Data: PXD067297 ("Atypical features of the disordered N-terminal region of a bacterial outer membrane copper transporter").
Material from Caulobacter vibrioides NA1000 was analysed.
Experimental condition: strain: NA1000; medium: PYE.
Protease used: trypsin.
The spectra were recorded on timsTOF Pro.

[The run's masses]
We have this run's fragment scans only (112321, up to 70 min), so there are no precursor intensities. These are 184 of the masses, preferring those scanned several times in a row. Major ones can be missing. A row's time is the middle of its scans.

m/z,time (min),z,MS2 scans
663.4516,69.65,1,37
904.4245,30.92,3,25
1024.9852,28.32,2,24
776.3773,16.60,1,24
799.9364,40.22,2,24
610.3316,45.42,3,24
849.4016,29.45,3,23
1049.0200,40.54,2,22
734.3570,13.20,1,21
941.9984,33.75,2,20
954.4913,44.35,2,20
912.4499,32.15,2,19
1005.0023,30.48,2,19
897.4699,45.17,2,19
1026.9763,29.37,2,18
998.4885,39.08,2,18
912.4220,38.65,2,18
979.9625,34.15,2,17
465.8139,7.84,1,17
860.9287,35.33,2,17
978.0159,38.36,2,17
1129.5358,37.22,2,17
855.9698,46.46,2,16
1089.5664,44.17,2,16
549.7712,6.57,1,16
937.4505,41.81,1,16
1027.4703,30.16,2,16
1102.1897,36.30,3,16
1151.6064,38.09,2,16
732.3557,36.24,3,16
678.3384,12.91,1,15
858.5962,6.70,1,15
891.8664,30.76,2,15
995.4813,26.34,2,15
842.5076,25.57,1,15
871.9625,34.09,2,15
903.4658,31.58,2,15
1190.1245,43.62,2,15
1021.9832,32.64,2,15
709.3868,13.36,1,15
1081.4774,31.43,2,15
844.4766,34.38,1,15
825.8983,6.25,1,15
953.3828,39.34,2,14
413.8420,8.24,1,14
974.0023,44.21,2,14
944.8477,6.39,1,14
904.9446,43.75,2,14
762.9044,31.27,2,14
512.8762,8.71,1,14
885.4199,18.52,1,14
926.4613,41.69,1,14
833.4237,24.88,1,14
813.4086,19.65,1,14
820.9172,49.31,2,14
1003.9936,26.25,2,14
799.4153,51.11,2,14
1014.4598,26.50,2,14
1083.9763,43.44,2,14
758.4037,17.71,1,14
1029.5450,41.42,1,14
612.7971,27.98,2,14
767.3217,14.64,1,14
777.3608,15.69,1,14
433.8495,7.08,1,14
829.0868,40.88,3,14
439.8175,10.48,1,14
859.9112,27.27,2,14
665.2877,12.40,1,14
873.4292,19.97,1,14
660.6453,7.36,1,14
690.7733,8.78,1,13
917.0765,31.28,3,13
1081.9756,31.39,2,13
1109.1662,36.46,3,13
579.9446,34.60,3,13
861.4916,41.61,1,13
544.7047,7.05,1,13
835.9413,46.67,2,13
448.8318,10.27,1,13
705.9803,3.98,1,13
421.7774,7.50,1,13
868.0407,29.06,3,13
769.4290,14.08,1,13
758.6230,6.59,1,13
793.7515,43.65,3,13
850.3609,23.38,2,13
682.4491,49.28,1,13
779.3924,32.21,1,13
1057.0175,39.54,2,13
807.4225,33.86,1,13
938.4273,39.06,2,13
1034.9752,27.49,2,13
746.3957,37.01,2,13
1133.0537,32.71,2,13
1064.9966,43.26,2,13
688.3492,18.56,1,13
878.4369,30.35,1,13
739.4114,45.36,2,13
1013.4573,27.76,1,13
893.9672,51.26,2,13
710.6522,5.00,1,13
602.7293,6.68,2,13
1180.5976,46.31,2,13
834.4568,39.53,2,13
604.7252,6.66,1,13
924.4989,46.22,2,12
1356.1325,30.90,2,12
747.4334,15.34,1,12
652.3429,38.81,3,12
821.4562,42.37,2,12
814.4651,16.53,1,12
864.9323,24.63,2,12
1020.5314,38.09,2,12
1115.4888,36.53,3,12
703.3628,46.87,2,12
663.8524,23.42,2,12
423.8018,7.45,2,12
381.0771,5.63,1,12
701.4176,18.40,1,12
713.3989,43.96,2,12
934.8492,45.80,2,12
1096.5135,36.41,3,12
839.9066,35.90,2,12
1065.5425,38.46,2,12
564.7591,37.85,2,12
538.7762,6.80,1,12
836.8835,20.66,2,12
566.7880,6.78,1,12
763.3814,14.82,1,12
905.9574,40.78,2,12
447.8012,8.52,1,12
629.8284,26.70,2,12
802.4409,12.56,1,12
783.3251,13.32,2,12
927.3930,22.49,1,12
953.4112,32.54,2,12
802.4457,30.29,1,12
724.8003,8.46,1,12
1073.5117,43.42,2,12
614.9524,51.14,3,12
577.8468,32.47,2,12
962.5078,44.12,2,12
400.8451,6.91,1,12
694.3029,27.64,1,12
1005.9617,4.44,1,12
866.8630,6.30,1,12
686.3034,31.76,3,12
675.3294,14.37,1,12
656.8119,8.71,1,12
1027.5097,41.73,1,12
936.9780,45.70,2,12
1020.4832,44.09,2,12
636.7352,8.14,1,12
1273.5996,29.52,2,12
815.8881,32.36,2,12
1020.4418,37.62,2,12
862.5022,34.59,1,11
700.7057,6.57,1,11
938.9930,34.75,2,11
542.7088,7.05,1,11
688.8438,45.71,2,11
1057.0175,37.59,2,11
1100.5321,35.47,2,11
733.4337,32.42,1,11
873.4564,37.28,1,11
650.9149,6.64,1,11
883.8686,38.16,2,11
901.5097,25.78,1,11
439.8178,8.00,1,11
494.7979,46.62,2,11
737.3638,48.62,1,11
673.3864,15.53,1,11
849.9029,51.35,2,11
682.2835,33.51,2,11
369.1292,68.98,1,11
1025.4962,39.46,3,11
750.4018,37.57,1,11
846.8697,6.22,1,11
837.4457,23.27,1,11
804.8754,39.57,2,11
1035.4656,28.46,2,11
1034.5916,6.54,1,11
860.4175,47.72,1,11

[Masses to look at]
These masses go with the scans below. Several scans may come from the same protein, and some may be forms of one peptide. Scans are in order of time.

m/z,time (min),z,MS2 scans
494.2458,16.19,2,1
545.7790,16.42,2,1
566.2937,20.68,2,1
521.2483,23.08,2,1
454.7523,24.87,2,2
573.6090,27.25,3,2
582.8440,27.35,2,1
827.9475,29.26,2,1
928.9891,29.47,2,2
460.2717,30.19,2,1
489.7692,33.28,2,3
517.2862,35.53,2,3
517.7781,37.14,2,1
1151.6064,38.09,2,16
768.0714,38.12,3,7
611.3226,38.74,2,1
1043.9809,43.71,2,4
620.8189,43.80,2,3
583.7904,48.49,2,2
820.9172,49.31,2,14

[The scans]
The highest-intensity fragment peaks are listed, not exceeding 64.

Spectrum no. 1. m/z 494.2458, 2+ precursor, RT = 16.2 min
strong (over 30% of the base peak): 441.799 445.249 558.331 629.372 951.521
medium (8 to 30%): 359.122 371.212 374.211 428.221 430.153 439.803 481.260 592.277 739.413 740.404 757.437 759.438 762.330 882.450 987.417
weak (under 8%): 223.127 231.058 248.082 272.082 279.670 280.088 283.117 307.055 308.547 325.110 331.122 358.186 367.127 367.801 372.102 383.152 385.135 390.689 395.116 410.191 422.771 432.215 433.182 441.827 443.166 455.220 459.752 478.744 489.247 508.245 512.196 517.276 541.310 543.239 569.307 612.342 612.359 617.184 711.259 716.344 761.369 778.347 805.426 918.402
Candidates, best first:
1. DDQALAQAR [almost certain]
Peak assignments:
- 223.127: y4++
- 231.058: b2
- 279.670: y5++
- 331.122: a3
- 359.122: b3
- 374.211: y3
- 428.221: y4-NH3
- 430.153: b4
- 445.249: y4
- 541.310: y5-NH3
- 543.239: b5
- 558.331: y5
- 612.342: y6-NH3
- 629.372: y6
- 740.404: y7-NH3

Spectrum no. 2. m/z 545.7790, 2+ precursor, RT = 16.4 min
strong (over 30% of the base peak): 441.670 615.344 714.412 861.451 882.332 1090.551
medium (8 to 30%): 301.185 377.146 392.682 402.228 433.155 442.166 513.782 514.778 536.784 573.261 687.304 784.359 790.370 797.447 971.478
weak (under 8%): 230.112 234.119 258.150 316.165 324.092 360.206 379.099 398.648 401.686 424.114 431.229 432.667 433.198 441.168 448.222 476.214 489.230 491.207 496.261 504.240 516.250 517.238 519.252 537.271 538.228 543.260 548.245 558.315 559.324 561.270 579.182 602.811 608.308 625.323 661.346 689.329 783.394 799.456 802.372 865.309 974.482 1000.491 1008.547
Candidates, best first:
1. TQM(+15.99)VGGVTPGK [almost certain]
Peak assignments:
- 230.112: b2
- 301.185: y3
- 377.146: b3
- 402.228: y4
- 431.229: y9++
- 448.222: a4
- 476.214: b4
- 513.782: parent-CH4SO++
- 536.784: parent-H2O++
- 537.271: parent-NH3++
- 558.315: y6
- 615.344: y7
- 625.323: b7-CH4SO
- 689.329: b7
- 714.412: y8
- 790.370: b8
- 797.447: y9-CH4SO
- 861.451: y9
- 971.478: y10-H2O
- 1090.551: parent

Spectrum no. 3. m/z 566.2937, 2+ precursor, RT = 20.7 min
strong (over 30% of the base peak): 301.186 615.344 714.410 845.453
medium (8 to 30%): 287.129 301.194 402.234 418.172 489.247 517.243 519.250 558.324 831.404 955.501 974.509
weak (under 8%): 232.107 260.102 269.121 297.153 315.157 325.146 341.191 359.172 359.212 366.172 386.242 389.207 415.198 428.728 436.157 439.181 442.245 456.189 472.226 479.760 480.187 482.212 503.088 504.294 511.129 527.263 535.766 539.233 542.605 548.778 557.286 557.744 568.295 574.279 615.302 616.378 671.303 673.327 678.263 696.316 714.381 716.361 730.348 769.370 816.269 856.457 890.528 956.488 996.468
Against scan 2, this peptide measures about 41.03 Da heavier. The peaks in common include scan 2's y3, y4, y6, y7 and y8. Moved by the same mass: that scan's b3 to 418.172 (b4 here), b4 to 517.243 (b5 here), b7 to 730.348 (b8 here), b8 to 831.404 (b9 here).
Candidates, best first:
1. GTQMVGGVTPGK [almost certain]
Peak assignments:
- 269.121: b3-H2O
- 287.129: b3
- 301.186: y3
- 359.172: internal-QMV
- 402.234: y4
- 418.172: b4
- 489.247: a5
- 517.243: b5
- 557.286: parent-H2O++
- 558.324: y6
- 615.344: y7
- 714.410: y8
- 730.348: b8
- 831.404: b9
- 845.453: y9
- 955.501: y10-H2O
- 956.488: y10-NH3

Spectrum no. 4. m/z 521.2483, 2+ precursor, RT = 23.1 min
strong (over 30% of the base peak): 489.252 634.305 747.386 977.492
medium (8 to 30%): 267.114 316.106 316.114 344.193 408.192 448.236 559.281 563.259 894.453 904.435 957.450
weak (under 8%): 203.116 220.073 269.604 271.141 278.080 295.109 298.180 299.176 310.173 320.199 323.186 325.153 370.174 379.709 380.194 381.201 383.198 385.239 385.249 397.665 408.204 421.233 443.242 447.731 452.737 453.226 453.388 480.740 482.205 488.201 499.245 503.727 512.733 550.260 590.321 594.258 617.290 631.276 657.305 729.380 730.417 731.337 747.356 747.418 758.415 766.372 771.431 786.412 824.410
Candidates, best first:
1. M(+15.99)FLADEATK [almost certain]
Peak assignments:
- 267.114: a2
- 295.109: b2
- 316.114: internal-ADE
- 344.193: b3-CH4SO
- 380.194: a3
- 408.192: b3
- 447.731: y8++
- 448.236: y4
- 489.252: parent-CH4SO++
- 512.733: parent-NH3++
- 563.259: y5
- 594.258: b5
- 634.305: y6
- 729.380: y7-H2O
- 747.386: y7
- 894.453: y8

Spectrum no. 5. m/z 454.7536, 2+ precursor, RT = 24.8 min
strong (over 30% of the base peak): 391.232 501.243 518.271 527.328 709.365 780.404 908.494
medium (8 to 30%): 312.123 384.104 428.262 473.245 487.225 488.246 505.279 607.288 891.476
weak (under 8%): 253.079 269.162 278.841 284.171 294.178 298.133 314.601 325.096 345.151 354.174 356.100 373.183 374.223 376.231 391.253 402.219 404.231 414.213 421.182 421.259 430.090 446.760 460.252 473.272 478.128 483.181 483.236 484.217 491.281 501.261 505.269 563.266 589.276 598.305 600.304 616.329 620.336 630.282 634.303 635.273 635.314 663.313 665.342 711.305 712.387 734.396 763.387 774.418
Candidates, best first:
1. KAGFNPFK [almost certain]
Peak assignments:
- 294.178: y2
- 373.183: b7-NH3++
- 376.231: a4
- 391.232: y3
- 404.231: b4
- 488.246: y4-NH3
- 501.243: b5-NH3
- 505.279: y4
- 518.271: b5
- 598.305: b6-NH3
- 635.314: y5-NH3
- 709.365: y6
- 763.387: y7-NH3
- 780.404: y7
- 908.494: parent

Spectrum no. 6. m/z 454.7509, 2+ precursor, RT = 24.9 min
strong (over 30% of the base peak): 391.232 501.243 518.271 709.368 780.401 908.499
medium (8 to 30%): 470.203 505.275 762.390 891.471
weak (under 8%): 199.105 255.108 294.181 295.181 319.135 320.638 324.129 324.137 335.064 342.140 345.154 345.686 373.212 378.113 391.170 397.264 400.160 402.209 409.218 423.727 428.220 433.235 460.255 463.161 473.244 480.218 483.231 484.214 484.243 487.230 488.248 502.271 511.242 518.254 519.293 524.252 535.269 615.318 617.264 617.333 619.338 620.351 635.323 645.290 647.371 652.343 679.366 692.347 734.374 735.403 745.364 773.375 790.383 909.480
Same precursor as scan 5 and at about the same time. Shared peaks include scan 5's b5, y2, y3, y4, y6 and y7.
Candidates, best first:
1. KAGFNPFK [almost certain]
Peak assignments:
- 294.181: y2
- 391.232: y3
- 488.248: y4-NH3
- 501.243: b5-NH3
- 505.275: y4
- 518.271: b5
- 615.318: b6
- 635.323: y5-NH3
- 652.343: y5
- 709.368: y6
- 745.364: b7-NH3
- 762.390: b7
- 780.401: y7
- 908.499: parent

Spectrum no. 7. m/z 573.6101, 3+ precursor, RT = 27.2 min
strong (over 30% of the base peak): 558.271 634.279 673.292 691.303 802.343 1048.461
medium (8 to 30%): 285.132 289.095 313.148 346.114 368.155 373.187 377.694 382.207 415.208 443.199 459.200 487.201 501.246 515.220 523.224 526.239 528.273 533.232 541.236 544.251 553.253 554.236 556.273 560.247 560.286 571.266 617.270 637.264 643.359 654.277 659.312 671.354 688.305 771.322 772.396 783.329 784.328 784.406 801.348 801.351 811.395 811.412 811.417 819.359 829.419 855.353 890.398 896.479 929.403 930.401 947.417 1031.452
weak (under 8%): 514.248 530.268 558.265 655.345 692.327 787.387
Candidates, best first:
1. VIC(+57.02)QGITGAQGTFHTE [almost certain]
Peak assignments:
- 285.132: internal-FH
- 289.095: internal-C(+57.02)Q
- 346.114: internal-C(+57.02)QG
- 368.155: y3-H2O
- 373.187: b3
- 443.199: internal-GTFH
- 459.200: internal-IC(+57.02)QG
- 501.246: b4
- 515.220: y4-H2O
- 533.232: y4
- 541.236: b5-NH3
- 558.271: b5
- 634.279: y5
- 643.359: a6
- 671.354: b6
- 673.292: y6-H2O
- 691.303: y6
- 772.396: b7
- 801.351: y7-H2O
- 802.343: y7-NH3
- 811.412: b8-H2O
- 819.359: y7
- 829.419: b8
- 890.398: y8
- 929.403: y9-H2O
- 930.401: y9-NH3
- 947.417: y9
- 1048.461: y10

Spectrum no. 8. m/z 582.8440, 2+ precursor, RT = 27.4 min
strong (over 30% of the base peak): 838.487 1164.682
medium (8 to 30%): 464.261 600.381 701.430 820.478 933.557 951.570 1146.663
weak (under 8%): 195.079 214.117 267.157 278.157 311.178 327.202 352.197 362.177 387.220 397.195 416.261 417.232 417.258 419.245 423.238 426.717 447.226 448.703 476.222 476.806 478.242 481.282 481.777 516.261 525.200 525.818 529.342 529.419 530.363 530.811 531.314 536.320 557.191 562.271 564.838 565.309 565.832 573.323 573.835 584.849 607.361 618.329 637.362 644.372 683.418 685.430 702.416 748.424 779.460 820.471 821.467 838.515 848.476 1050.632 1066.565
Candidates, best first:
1. NVIHTALLAGR [almost certain]
Peak assignments:
- 214.117: b2
- 327.202: b3
- 352.197: internal-IHT
- 416.261: y4
- 464.261: b4
- 525.818: y10++
- 529.342: y5
- 565.309: b5
- 573.835: parent-H2O++
- 600.381: y6
- 618.329: b6-H2O
- 683.418: y7-H2O
- 701.430: y7
- 820.478: y8-H2O
- 821.467: y8-NH3
- 838.487: y8
- 933.557: b9
- 951.570: y9
- 1050.632: y10
- 1164.682: parent

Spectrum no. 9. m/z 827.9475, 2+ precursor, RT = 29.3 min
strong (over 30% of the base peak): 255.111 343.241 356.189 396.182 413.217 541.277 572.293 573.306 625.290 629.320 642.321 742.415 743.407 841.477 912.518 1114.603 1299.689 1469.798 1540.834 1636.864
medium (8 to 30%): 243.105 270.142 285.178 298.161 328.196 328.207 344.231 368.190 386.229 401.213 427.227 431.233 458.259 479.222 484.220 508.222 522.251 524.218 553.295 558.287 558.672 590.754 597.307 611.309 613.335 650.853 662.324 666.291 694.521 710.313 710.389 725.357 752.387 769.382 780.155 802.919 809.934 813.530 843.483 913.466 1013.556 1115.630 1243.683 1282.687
Candidates, best first:
1. NAGLGQTTAVGIGGDPVK [highly likely]
Peak assignments:
- 243.105: b3
- 328.196: a4
- 343.241: y3
- 356.189: b4
- 396.182: b5-NH3
- 413.217: b5
- 458.259: y4
- 541.277: b6
- 572.293: y6
- 613.335: y13-NH3++
- 625.290: b7-NH3
- 642.321: b7
- 725.357: b8-H2O
- 742.415: y8
- 841.477: y9
- 912.518: y10
- 913.466: b10
- 1013.556: y11
- 1114.603: y12
- 1282.687: y14-NH3
- 1299.689: y14
- 1469.798: y16
- 1540.834: y17

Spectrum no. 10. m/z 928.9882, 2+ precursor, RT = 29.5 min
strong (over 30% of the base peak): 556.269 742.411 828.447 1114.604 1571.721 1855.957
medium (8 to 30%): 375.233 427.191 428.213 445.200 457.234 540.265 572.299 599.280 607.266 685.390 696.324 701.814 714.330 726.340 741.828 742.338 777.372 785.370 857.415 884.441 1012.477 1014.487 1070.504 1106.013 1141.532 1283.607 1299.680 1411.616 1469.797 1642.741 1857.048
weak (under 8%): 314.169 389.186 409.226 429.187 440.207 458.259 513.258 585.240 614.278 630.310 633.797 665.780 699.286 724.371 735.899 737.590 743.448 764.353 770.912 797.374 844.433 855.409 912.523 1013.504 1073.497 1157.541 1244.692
Against scan 9, the neutral mass is about 202.08 Da heavier. Shared peaks include that scan's y4, y6, y8, y10, y12, y14 and y16.
Candidates, best first:
1. TTNAGLGQTTAVGIGGDPVK [almost certain]
Peak assignments:
- 427.191: b5-H2O
- 445.200: b5
- 458.259: y4
- 572.299: y6
- 685.390: y7
- 726.340: b8-NH3
- 742.411: y8
- 770.912: y17++
- 912.523: y10
- 1114.604: y12
- 1299.680: y14
- 1469.797: y16

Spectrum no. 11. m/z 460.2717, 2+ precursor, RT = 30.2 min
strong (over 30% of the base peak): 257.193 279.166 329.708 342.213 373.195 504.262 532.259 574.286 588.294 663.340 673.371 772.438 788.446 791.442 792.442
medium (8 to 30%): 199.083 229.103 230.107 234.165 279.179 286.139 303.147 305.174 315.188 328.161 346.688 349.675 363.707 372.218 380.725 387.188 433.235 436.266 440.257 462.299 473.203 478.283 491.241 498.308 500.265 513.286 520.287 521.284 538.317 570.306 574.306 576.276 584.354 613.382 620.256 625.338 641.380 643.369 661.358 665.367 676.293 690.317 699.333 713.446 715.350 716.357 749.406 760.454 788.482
Candidates, best first:
1. KKPMVGFI [highly likely]
Peak assignments:
- 257.193: b2
- 279.166: y2
- 584.354: b5
- 613.382: a6
- 641.380: b6
- 663.340: y6
- 788.446: b7
- 791.442: y7

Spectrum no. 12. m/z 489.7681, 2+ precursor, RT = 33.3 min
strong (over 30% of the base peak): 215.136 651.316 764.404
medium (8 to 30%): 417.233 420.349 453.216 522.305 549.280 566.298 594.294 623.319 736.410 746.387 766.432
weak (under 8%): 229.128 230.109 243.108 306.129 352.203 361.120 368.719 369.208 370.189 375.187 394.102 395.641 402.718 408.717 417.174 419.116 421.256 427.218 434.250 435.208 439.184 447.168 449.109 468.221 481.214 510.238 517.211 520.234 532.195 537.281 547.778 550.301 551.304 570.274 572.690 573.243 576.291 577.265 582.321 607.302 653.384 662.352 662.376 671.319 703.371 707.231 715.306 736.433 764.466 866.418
Candidates, best first:
1. GGQTHIGLPV [highly likely]
Peak assignments:
- 215.136: y2
- 243.108: b3
- 368.719: y7++
- 421.256: internal-HIGL
- 453.216: a5
- 481.214: b5
- 566.298: a6
- 576.291: b6-H2O
- 577.265: b6-NH3
- 594.294: b6
- 623.319: a7
- 651.316: b7
- 736.410: a8
- 736.433: y7
- 746.387: b8-H2O
- 764.404: b8

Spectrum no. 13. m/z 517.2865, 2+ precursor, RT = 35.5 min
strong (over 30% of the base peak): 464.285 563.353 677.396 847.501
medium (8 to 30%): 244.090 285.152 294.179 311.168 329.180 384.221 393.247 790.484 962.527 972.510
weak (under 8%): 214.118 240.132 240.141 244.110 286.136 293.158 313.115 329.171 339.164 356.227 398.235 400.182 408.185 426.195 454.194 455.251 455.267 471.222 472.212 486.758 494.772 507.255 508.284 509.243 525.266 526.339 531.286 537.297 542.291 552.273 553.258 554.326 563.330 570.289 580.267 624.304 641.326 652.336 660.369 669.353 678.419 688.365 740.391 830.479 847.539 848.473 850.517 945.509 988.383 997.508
Candidates, best first:
1. ADGLNVAVFK [almost certain]
Peak assignments:
- 214.118: internal-NV
- 244.090: b3
- 285.152: internal-GLN
- 294.179: y2
- 339.164: b4-H2O
- 384.221: internal-GLNV
- 393.247: y3
- 400.182: internal-DGLN
- 454.194: b5-NH3
- 464.285: y4
- 471.222: b5
- 508.284: parent-H2O++
- 542.291: a6
- 552.273: b6-H2O
- 553.258: b6-NH3
- 563.353: y5
- 570.289: b6
- 624.304: b7-NH3
- 641.326: b7
- 660.369: y6-NH3
- 677.396: y6
- 740.391: b8
- 790.484: y7
- 830.479: y8-NH3
- 847.501: y8
- 945.509: y9-NH3
- 962.527: y9

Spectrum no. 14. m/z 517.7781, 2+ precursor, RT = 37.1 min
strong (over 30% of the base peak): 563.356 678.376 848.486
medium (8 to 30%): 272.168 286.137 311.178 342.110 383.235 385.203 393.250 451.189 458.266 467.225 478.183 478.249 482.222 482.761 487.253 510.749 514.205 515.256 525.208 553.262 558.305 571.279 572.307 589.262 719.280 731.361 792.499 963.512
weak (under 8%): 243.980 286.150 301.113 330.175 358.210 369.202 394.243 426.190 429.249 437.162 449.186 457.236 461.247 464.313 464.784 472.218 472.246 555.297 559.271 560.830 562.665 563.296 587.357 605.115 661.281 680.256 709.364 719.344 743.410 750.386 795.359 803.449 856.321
Compared with scan 13, this peptide measures about 0.98 Da heavier. Recurring here: scan 13's y3 and y5. Moved by the same mass: that scan's b6 to 571.279, y6 to 678.376, y8 to 848.486, y9 to 963.512.
Candidates, best first:
1. ADGLN(+0.98)VAVFK [almost certain]
Peak assignments:
- 286.137: internal-DGL
- 393.250: y3
- 553.262: b6-H2O
- 563.356: y5
- 571.279: b6
- 678.376: y6
- 848.486: y8
- 963.512: y9

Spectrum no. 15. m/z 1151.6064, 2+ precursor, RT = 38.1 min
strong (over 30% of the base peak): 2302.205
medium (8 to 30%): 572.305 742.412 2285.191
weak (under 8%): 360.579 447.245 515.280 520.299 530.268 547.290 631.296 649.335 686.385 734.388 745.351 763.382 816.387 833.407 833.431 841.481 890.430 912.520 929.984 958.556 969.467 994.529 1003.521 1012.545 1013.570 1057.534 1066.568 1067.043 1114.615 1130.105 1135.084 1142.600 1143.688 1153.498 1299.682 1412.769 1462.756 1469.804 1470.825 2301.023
Against scan 10, this peptide measures about 445.24 Da heavier. The peaks in common include scan 10's y6, y8, y10, y12, y14 and y16. Shifted by that mass: scan 10's b5 to 890.430 (b9 here).
Candidates, best first:
1. AVFQTTNAGLGQTTAVGIGGDPVK [almost certain]
Peak assignments:
- 515.280: y5
- 530.268: b5-NH3
- 547.290: b5
- 572.305: y6
- 742.412: y8
- 745.351: b7-NH3
- 816.387: b8-NH3
- 833.407: b8
- 841.481: y9
- 890.430: b9
- 912.520: y10
- 1003.521: b10
- 1013.570: y11
- 1057.534: y22-H2O++
- 1066.568: y22++
- 1114.615: y12
- 1142.600: parent-H2O++
- 1299.682: y14
- 1412.769: y15
- 1469.804: y16
- 2302.205: parent

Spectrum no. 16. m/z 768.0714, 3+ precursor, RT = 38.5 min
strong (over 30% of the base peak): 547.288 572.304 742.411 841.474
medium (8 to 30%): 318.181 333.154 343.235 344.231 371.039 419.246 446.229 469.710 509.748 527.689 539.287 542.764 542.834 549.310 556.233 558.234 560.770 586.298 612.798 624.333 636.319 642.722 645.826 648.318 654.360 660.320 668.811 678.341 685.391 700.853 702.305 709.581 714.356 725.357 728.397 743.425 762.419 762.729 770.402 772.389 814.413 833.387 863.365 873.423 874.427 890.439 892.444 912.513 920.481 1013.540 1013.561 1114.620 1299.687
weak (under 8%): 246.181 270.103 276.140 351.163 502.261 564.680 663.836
The same neutral mass as scan 15, in a different charge state and at about the same time. Recurring here: scan 15's b9, y6, y8, y9, y10, y11, y12 and y14.
Candidates, best first:
1. AVFQTTNAGLGQTTAVGIGGDPVK [almost certain]
Peak assignments:
- 246.181: y2
- 318.181: b3
- 343.235: y3
- 547.288: b5
- 572.304: y6
- 685.391: y7
- 742.411: y8
- 762.419: y17-NH3++
- 841.474: y9
- 873.423: b9-NH3
- 890.439: b9
- 912.513: y10
- 920.481: y20-NH3++
- 1013.561: y11
- 1114.620: y12
- 1299.687: y14

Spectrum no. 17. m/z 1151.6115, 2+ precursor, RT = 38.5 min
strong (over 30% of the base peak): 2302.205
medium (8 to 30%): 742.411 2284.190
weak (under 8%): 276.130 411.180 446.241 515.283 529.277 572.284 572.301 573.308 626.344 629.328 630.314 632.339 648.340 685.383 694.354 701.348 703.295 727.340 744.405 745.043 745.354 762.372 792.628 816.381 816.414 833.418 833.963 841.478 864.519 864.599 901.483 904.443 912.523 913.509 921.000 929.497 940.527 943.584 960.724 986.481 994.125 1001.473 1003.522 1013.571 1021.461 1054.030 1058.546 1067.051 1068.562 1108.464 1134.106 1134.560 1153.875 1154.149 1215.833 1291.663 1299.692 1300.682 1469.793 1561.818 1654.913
The same precursor as scan 15 and at about the same time. Recurring here: that scan's y5, y6, y8, y9, y10, y11, y14 and y16.
Candidates, best first:
1. AVFQTTNAGLGQTTAVGIGGDPVK [almost certain]
Peak assignments:
- 446.241: b4
- 515.283: y5
- 529.277: b5-H2O
- 572.301: y6
- 630.314: b6-H2O
- 648.340: b6
- 685.383: y7
- 742.411: y8
- 745.354: b7-NH3
- 762.372: b7
- 816.381: b8-NH3
- 833.418: b8
- 841.478: y9
- 912.523: y10
- 986.481: b10-NH3
- 1003.522: b10
- 1013.571: y11
- 1299.692: y14
- 1469.793: y16
- 2302.205: parent

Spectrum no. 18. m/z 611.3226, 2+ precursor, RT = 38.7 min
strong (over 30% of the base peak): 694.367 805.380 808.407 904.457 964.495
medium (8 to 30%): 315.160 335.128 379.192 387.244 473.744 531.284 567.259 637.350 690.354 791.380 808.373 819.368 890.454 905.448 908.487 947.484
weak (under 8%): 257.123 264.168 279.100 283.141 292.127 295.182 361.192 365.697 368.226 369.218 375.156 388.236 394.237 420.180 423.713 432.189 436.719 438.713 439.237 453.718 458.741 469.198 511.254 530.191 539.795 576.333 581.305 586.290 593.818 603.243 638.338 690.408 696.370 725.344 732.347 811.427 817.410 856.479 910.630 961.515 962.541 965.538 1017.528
Candidates, best first:
1. GSIGVNGYLWR [almost certain]
Peak assignments:
- 315.160: b4
- 361.192: y2
- 511.254: b6-NH3
- 637.350: y4
- 694.367: y5
- 791.380: y6-NH3
- 808.407: y6
- 890.454: y7-NH3
- 947.484: y8-NH3
- 964.495: y8

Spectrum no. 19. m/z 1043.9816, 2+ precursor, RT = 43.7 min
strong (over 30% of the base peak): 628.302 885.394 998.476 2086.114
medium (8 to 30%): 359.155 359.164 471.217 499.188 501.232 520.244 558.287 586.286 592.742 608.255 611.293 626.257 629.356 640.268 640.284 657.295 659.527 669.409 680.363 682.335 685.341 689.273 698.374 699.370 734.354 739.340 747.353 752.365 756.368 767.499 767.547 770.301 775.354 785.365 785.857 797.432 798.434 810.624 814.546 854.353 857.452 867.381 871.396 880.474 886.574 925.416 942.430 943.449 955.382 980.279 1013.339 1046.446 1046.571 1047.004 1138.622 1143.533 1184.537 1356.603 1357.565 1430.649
Candidates, best first:
1. DINGAWVDAPVSDQTAADIE [highly likely]
Peak assignments:
- 471.217: b5
- 640.268: b6-NH3
- 657.295: b6
- 739.340: b7-NH3
- 747.353: y7
- 756.368: b7
- 854.353: b8-NH3
- 871.396: b8
- 925.416: b9-NH3
- 942.430: b9
- 1430.649: y14

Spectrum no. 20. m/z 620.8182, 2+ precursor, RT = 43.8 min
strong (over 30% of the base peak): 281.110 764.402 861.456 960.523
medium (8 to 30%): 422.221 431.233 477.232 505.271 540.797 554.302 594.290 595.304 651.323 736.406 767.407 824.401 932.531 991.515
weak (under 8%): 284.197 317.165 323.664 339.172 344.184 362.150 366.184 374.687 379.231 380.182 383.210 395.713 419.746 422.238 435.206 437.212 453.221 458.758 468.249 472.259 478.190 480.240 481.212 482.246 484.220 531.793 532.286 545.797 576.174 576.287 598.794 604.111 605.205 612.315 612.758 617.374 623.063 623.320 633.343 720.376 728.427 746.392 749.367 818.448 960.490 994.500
Against scan 12, this peptide measures about 262.10 Da heavier. Shared peaks include that scan's b5, b6, b7 and b8. Moved by the same mass: that scan's y2 to 477.232 (y4 here).
Candidates, best first:
1. GGQTHIGLPVFD [almost certain]
Peak assignments:
- 281.110: y2
- 284.197: internal-IGL
- 317.165: b7-H2O++
- 380.182: y3
- 422.221: b9-H2O++
- 431.233: b9++
- 453.221: a5
- 472.259: b10-NH3++
- 477.232: y4
- 481.212: b5
- 545.797: b11-NH3++
- 554.302: b11++
- 576.287: b6-H2O
- 594.290: b6
- 612.315: parent-NH3++
- 623.320: a7
- 651.323: b7
- 736.406: a8
- 746.392: b8-H2O
- 764.402: b8
- 861.456: b9
- 932.531: a10
- 960.523: b10

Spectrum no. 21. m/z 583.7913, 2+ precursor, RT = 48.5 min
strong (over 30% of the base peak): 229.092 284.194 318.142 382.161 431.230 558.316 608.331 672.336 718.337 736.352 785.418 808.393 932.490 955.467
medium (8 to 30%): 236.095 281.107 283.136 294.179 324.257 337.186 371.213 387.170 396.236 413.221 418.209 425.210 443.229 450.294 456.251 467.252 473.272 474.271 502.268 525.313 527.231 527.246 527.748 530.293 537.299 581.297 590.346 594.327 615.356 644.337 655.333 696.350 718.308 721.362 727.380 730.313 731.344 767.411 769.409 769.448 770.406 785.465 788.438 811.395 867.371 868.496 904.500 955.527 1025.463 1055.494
Candidates, best first:
1. IGIM(+15.99)PGSIFSE [almost certain]
Peak assignments:
- 284.194: b3
- 382.161: y3
- 413.221: b4-H2O
- 431.230: b4
- 502.268: internal-PGSIF
- 644.337: a7
- 672.336: b7
- 718.337: y7-H2O
- 736.352: y7
- 767.411: b8-H2O
- 785.418: b8
- 932.490: b9
- 955.527: b10-CH4SO

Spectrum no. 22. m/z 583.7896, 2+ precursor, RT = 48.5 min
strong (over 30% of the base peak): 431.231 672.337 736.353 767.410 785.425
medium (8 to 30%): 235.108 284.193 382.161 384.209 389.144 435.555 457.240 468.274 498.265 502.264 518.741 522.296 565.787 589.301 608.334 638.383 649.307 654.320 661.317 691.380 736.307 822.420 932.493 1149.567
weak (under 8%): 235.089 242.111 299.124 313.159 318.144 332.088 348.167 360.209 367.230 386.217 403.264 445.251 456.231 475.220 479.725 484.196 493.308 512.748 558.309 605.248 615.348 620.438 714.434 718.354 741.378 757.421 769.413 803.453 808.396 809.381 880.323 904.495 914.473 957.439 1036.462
The same precursor as scan 21 and at about the same time. Shared peaks include scan 21's b3, b4, b7, b8, b9, y3 and y7.
Candidates, best first:
1. IGIM(+15.99)PGSIFSE [almost certain]
Peak assignments:
- 235.089: y2
- 235.108: internal-FS
- 242.111: internal-PGS
- 284.193: b3
- 382.161: y3
- 431.231: b4
- 502.264: internal-PGSIF
- 589.301: internal-PGSIFS
- 654.320: b7-H2O
- 672.337: b7
- 718.354: y7-H2O
- 736.353: y7
- 767.410: b8-H2O
- 785.425: b8
- 904.495: a9
- 914.473: b9-H2O
- 932.493: b9

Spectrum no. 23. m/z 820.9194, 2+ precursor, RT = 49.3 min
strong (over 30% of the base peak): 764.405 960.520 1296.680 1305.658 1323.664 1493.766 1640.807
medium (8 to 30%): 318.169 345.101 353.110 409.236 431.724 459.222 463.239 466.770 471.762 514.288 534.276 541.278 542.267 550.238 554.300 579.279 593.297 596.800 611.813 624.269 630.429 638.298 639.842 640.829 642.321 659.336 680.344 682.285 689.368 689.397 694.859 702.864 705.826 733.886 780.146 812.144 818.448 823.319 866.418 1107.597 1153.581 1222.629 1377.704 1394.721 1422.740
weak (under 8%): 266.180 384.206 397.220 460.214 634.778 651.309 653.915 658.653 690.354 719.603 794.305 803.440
Compared with scan 20, the neutral mass is about 400.20 Da heavier. The peaks in common include that scan's b7, b8, b10 and b11++.
Candidates, best first:
1. GGQTHIGLPVFDTVAE [almost certain]
Peak assignments:
- 318.169: y3
- 459.222: internal-PVFD
- 471.762: b10-H2O++
- 554.300: b11++
- 611.813: b12++
- 651.309: b7
- 659.336: internal-PVFDTV
- 702.864: b14-H2O++
- 764.405: b8
- 960.520: b10
- 1107.597: b11
- 1222.629: b12
- 1305.658: b13-H2O
- 1323.664: b13
- 1422.740: b14
- 1493.766: b15

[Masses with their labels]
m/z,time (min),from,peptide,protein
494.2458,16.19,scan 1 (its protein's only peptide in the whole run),DDQALAQAR,"DNA polymerase III, chi subunit (A0A0H3C8Z4) (rests on one peptide)"
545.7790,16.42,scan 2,TQM(+15.99)VGGVTPGK,sucD
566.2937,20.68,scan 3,GTQMVGGVTPGK,sucD
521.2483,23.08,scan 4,M(+15.99)FLADEATK,sucD
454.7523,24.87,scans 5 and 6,KAGFNPFK,DUF3576 domain-containing protein (A0A0H3CEJ8)
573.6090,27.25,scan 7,VIC(+57.02)QGITGAQGTFHTE,sucD
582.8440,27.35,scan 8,NVIHTALLAGR,"RNA-binding protein, YlxR family (A0A0H3C2L2)"
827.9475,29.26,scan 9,NAGLGQTTAVGIGGDPVK,sucD
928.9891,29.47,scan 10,TTNAGLGQTTAVGIGGDPVK,sucD
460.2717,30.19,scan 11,KKPMVGFI,sucD
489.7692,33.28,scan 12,GGQTHIGLPV,sucD
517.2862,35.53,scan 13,ADGLNVAVFK,DUF3576 domain-containing protein (A0A0H3CEJ8)
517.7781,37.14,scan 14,ADGLN(+0.98)VAVFK,DUF3576 domain-containing protein (A0A0H3CEJ8)
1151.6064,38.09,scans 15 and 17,AVFQTTNAGLGQTTAVGIGGDPVK,sucD
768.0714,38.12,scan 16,AVFQTTNAGLGQTTAVGIGGDPVK,sucD
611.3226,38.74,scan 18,GSIGVNGYLWR,DUF3576 domain-containing protein (A0A0H3CEJ8)
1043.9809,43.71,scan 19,DINGAWVDAPVSDQTAADIE,DUF3576 domain-containing protein (A0A0H3CEJ8)
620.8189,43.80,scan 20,GGQTHIGLPVFD,sucD
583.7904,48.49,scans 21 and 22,IGIM(+15.99)PGSIFSE,sucD
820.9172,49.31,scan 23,GGQTHIGLPVFDTVAE,sucD

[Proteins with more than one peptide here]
- Scans 2, 3, 4, 7, 9, 10, 11, 12, 15, 16, 17, 20, 21, 22 and 23: 12 peptides of Succinate--CoA ligase [ADP-forming] subunit alpha (sucD, A0A0H3C3C4). These scans cover residues 11-26, 32-59, 135-145, 161-184, 194-202 and 231-238 of its 294 residues.
- Scans 5, 6, 13, 14, 18 and 19: 4 peptides of DUF3576 domain-containing protein (CCNA_03864, A0A0H3CEJ8). These scans cover residues 47-54, 67-77, 126-135 and 139-158 of its 175 residues.